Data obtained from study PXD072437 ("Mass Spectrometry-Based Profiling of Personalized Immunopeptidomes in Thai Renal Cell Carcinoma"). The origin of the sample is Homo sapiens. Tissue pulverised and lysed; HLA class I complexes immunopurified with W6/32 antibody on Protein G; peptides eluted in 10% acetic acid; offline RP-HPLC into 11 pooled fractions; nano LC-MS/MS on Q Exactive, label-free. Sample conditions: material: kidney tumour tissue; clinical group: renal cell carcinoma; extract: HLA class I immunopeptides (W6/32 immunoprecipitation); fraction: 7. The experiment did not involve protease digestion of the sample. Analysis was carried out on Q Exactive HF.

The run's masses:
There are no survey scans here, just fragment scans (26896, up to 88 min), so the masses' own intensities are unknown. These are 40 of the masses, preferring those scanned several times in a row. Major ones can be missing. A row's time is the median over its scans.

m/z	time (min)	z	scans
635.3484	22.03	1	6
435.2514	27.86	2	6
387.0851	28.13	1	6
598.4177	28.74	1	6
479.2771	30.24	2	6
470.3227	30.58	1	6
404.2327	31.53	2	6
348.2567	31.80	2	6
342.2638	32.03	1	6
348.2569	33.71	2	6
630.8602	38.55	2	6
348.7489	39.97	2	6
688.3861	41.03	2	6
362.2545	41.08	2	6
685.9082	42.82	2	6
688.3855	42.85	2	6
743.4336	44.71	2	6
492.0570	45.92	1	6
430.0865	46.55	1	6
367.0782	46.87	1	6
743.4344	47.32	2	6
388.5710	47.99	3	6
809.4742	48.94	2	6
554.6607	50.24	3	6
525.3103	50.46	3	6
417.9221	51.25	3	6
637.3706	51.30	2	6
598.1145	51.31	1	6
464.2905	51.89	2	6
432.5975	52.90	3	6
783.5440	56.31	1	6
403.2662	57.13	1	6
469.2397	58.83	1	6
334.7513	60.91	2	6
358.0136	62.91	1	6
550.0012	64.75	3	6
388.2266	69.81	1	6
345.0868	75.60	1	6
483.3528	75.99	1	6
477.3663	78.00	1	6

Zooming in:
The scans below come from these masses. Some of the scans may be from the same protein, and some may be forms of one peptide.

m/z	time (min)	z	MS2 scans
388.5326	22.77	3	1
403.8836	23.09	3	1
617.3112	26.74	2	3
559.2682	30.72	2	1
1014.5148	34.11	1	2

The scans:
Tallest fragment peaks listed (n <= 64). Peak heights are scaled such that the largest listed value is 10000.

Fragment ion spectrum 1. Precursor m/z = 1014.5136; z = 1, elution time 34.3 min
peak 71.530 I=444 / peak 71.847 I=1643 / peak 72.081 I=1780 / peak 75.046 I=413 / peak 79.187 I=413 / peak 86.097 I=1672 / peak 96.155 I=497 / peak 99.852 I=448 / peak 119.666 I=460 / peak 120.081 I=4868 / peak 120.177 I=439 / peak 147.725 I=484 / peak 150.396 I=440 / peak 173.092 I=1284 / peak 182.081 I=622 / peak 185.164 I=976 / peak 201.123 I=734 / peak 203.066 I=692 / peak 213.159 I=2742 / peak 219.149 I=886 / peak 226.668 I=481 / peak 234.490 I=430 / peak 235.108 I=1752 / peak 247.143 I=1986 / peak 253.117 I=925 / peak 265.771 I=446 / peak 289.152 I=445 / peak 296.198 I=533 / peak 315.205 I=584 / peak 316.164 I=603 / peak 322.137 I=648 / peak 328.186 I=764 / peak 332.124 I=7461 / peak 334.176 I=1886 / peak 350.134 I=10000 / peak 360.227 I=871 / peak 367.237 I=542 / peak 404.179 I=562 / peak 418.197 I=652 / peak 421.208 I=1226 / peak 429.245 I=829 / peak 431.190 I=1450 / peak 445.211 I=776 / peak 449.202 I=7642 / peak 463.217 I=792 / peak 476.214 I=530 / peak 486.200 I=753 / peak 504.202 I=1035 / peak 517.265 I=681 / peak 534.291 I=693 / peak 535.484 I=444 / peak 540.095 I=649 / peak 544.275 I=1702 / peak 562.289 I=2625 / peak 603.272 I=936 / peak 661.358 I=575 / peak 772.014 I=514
Assignment: DSFVLVTAY (99%)
From: DNA repair nuclease/redox regulator APEX1 (APEX1, P27695)
Peaks accounted for: y1 at 182.081; y2 at 253.117; b2 at 203.066; b3 at 350.134; b4 at 449.202; b5 at 562.289; b6 at 661.358; y2-H2O at 235.108; b4-H2O at 431.190; b5-H2O at 544.275; a3 at 322.137; a4 at 421.208; a5 at 534.291; TA internal at 173.092; VL-CO internal at 185.164; VT internal at 201.123; VL internal at 213.159; FV-CO internal at 219.149; FV internal at 247.143; SFV-H2O internal at 316.164; SFV internal at 334.176; FVL internal at 360.227; imm V at 72.081; imm L/I at 86.097; imm F at 120.081

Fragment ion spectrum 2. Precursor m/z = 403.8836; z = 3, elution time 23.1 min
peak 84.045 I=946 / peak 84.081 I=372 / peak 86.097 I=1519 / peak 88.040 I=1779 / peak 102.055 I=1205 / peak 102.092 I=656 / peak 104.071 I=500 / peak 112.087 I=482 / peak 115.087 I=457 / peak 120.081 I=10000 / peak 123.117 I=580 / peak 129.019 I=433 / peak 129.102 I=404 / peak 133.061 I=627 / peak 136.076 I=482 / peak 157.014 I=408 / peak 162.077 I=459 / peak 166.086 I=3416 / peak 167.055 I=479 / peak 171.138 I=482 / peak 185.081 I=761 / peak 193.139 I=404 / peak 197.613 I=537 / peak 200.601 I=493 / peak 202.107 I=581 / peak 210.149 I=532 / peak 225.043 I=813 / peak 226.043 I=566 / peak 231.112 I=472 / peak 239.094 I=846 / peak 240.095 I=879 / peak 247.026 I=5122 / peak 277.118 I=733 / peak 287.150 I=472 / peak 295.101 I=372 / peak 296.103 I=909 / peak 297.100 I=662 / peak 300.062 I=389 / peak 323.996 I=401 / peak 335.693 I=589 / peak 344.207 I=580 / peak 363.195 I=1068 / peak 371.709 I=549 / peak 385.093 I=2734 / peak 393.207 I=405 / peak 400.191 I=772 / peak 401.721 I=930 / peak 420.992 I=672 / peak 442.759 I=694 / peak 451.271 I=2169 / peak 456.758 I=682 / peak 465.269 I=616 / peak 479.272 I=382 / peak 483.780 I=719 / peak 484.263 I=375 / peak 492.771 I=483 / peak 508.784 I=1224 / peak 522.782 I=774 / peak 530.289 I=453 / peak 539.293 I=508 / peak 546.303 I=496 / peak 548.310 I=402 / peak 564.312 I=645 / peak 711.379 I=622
Assignment: DQRVFRLEF (99%)
From: RNA polymerase-associated protein RTF1 homolog (RTF1, Q92541)
Peaks accounted for: y1 at 166.086; y4 at 564.312; y5 at 711.379; y7^2 at 483.780; b3 at 400.191; b3^2 at 200.601; b6^2 at 401.721; b8^2 at 522.782; y2-H2O at 277.118; y4-H2O at 546.303; y8-NH3^2 at 539.293; b6-NH3^2 at 393.207; a1 at 88.040; imm E-H2O at 84.045; imm L/I at 86.097; imm E at 102.055; imm R-NH3 at 112.087; imm F at 120.081

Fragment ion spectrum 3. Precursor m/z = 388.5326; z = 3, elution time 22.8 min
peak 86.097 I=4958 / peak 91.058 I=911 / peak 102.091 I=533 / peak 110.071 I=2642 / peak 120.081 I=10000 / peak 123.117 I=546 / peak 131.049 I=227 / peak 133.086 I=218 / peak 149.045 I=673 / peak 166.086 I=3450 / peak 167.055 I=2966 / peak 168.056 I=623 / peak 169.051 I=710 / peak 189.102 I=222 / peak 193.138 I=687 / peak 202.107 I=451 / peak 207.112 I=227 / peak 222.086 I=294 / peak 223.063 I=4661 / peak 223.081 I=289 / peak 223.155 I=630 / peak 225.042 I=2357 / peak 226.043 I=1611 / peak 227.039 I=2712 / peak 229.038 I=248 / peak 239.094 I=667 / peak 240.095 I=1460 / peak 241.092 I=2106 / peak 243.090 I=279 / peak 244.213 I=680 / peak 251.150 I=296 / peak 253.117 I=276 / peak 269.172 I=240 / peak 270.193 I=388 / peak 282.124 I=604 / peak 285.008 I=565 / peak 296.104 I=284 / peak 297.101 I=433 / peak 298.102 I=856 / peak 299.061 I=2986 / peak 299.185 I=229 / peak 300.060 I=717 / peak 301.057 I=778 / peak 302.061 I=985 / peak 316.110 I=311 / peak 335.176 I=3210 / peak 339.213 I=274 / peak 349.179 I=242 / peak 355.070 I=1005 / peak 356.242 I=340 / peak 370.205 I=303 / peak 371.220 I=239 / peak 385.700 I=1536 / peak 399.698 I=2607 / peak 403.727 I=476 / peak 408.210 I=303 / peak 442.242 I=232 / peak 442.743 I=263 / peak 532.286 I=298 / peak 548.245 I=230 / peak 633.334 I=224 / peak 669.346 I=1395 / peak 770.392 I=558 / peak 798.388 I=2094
Assignment: HIRFDEISF (98%)
From: FACT complex subunit SSRP1 (SSRP1, Q08945)
Peaks accounted for: y1 at 166.086; y2 at 253.117; b2 at 251.150; b5 at 669.346; b5^2 at 335.176; b6 at 798.388; b6^2 at 399.698; a2 at 223.155; a6 at 770.392; IR internal at 270.193; IRFD internal at 532.286; RFDE internal at 548.245; imm L/I at 86.097; imm H at 110.071; imm F at 120.081

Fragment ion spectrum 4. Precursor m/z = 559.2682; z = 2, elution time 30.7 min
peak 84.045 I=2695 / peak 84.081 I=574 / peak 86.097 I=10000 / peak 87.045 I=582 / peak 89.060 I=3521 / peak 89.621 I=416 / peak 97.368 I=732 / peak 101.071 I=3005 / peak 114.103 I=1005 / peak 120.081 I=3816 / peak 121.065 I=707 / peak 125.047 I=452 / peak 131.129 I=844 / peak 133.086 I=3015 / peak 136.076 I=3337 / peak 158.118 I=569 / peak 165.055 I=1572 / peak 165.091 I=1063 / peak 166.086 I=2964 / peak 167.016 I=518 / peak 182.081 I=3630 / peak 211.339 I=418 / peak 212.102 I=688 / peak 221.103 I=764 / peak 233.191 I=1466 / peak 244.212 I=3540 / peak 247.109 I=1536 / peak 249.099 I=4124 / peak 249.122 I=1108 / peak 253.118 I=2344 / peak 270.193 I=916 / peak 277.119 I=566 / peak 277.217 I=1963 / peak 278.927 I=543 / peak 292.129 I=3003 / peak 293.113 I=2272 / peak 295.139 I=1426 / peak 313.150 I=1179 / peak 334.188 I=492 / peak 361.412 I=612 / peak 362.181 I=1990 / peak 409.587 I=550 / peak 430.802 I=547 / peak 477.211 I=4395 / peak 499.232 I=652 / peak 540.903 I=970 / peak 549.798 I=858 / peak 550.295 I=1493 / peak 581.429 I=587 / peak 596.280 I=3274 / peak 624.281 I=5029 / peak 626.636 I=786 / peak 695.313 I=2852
Assignment: (pyro)-QHIDFAIQY (99%)
From: GPN-loop GTPase 3 (GPN3, Q9UHW5)
Peaks accounted for: y1 at 182.081; b2 at 249.099; b3 at 362.181; b4 at 477.211; b5 at 624.281; b6 at 695.313; y2-H2O at 292.129; y2-NH3 at 293.113; a1 at 84.045; a2 at 221.103; a3 at 334.188; a5 at 596.280; imm L/I at 86.097; imm Q at 101.071; imm F at 120.081; imm Y at 136.076

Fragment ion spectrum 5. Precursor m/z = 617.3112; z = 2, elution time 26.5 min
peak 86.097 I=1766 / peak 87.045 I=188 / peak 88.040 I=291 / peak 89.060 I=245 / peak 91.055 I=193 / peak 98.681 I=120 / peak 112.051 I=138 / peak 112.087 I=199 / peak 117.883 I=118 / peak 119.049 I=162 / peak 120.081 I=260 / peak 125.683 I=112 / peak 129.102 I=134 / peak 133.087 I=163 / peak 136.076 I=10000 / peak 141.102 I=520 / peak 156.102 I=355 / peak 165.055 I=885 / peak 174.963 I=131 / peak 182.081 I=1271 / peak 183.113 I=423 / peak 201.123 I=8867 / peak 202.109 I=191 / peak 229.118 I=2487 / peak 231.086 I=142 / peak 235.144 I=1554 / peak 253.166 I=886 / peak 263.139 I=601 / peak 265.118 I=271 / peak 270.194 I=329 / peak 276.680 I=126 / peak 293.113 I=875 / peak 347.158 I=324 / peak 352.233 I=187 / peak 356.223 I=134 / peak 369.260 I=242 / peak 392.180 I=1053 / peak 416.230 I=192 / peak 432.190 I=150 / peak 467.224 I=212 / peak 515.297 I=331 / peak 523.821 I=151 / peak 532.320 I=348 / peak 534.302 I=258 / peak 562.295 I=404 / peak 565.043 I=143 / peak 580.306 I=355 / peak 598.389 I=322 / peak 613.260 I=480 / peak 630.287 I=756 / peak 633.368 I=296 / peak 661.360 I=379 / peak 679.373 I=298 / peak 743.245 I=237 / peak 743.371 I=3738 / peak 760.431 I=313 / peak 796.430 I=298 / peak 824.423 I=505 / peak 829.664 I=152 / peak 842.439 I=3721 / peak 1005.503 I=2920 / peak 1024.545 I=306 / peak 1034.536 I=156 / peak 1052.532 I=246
Assignment: DLYVLRYEY (99%)
From: Proteasome inhibitor PI31 subunit (PSMF1, Q92530)
Peaks accounted for: y1 at 182.081; y4 at 630.287; y5 at 743.371; y6 at 842.439; y7 at 1005.503; b2 at 229.118; b3 at 392.180; b6 at 760.431; b8 at 1052.532; y2-H2O at 293.113; y4-NH3 at 613.260; y6-H2O at 824.423; b8-H2O at 1034.536; a1 at 88.040; a2 at 201.123; a8 at 1024.545; YV-CO internal at 235.144; YV internal at 263.139; LR internal at 270.194; VLR internal at 369.260; YVLR internal at 532.320; LRYE internal at 562.295; imm L/I at 86.097; imm R-NH3 at 112.087; imm Y at 136.076

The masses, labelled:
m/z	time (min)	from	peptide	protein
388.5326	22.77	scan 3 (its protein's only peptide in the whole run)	HIRFDEISF	SSRP1 (rests on one peptide)
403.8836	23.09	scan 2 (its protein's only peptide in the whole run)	DQRVFRLEF	RTF1 (rests on one peptide)
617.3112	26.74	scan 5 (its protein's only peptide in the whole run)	DLYVLRYEY	PSMF1 (rests on one peptide)
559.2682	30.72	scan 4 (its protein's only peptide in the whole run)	(pyro)-QHIDFAIQY	GPN3 (rests on one peptide)
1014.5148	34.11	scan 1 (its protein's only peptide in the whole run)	DSFVLVTAY	APEX1 (rests on one peptide)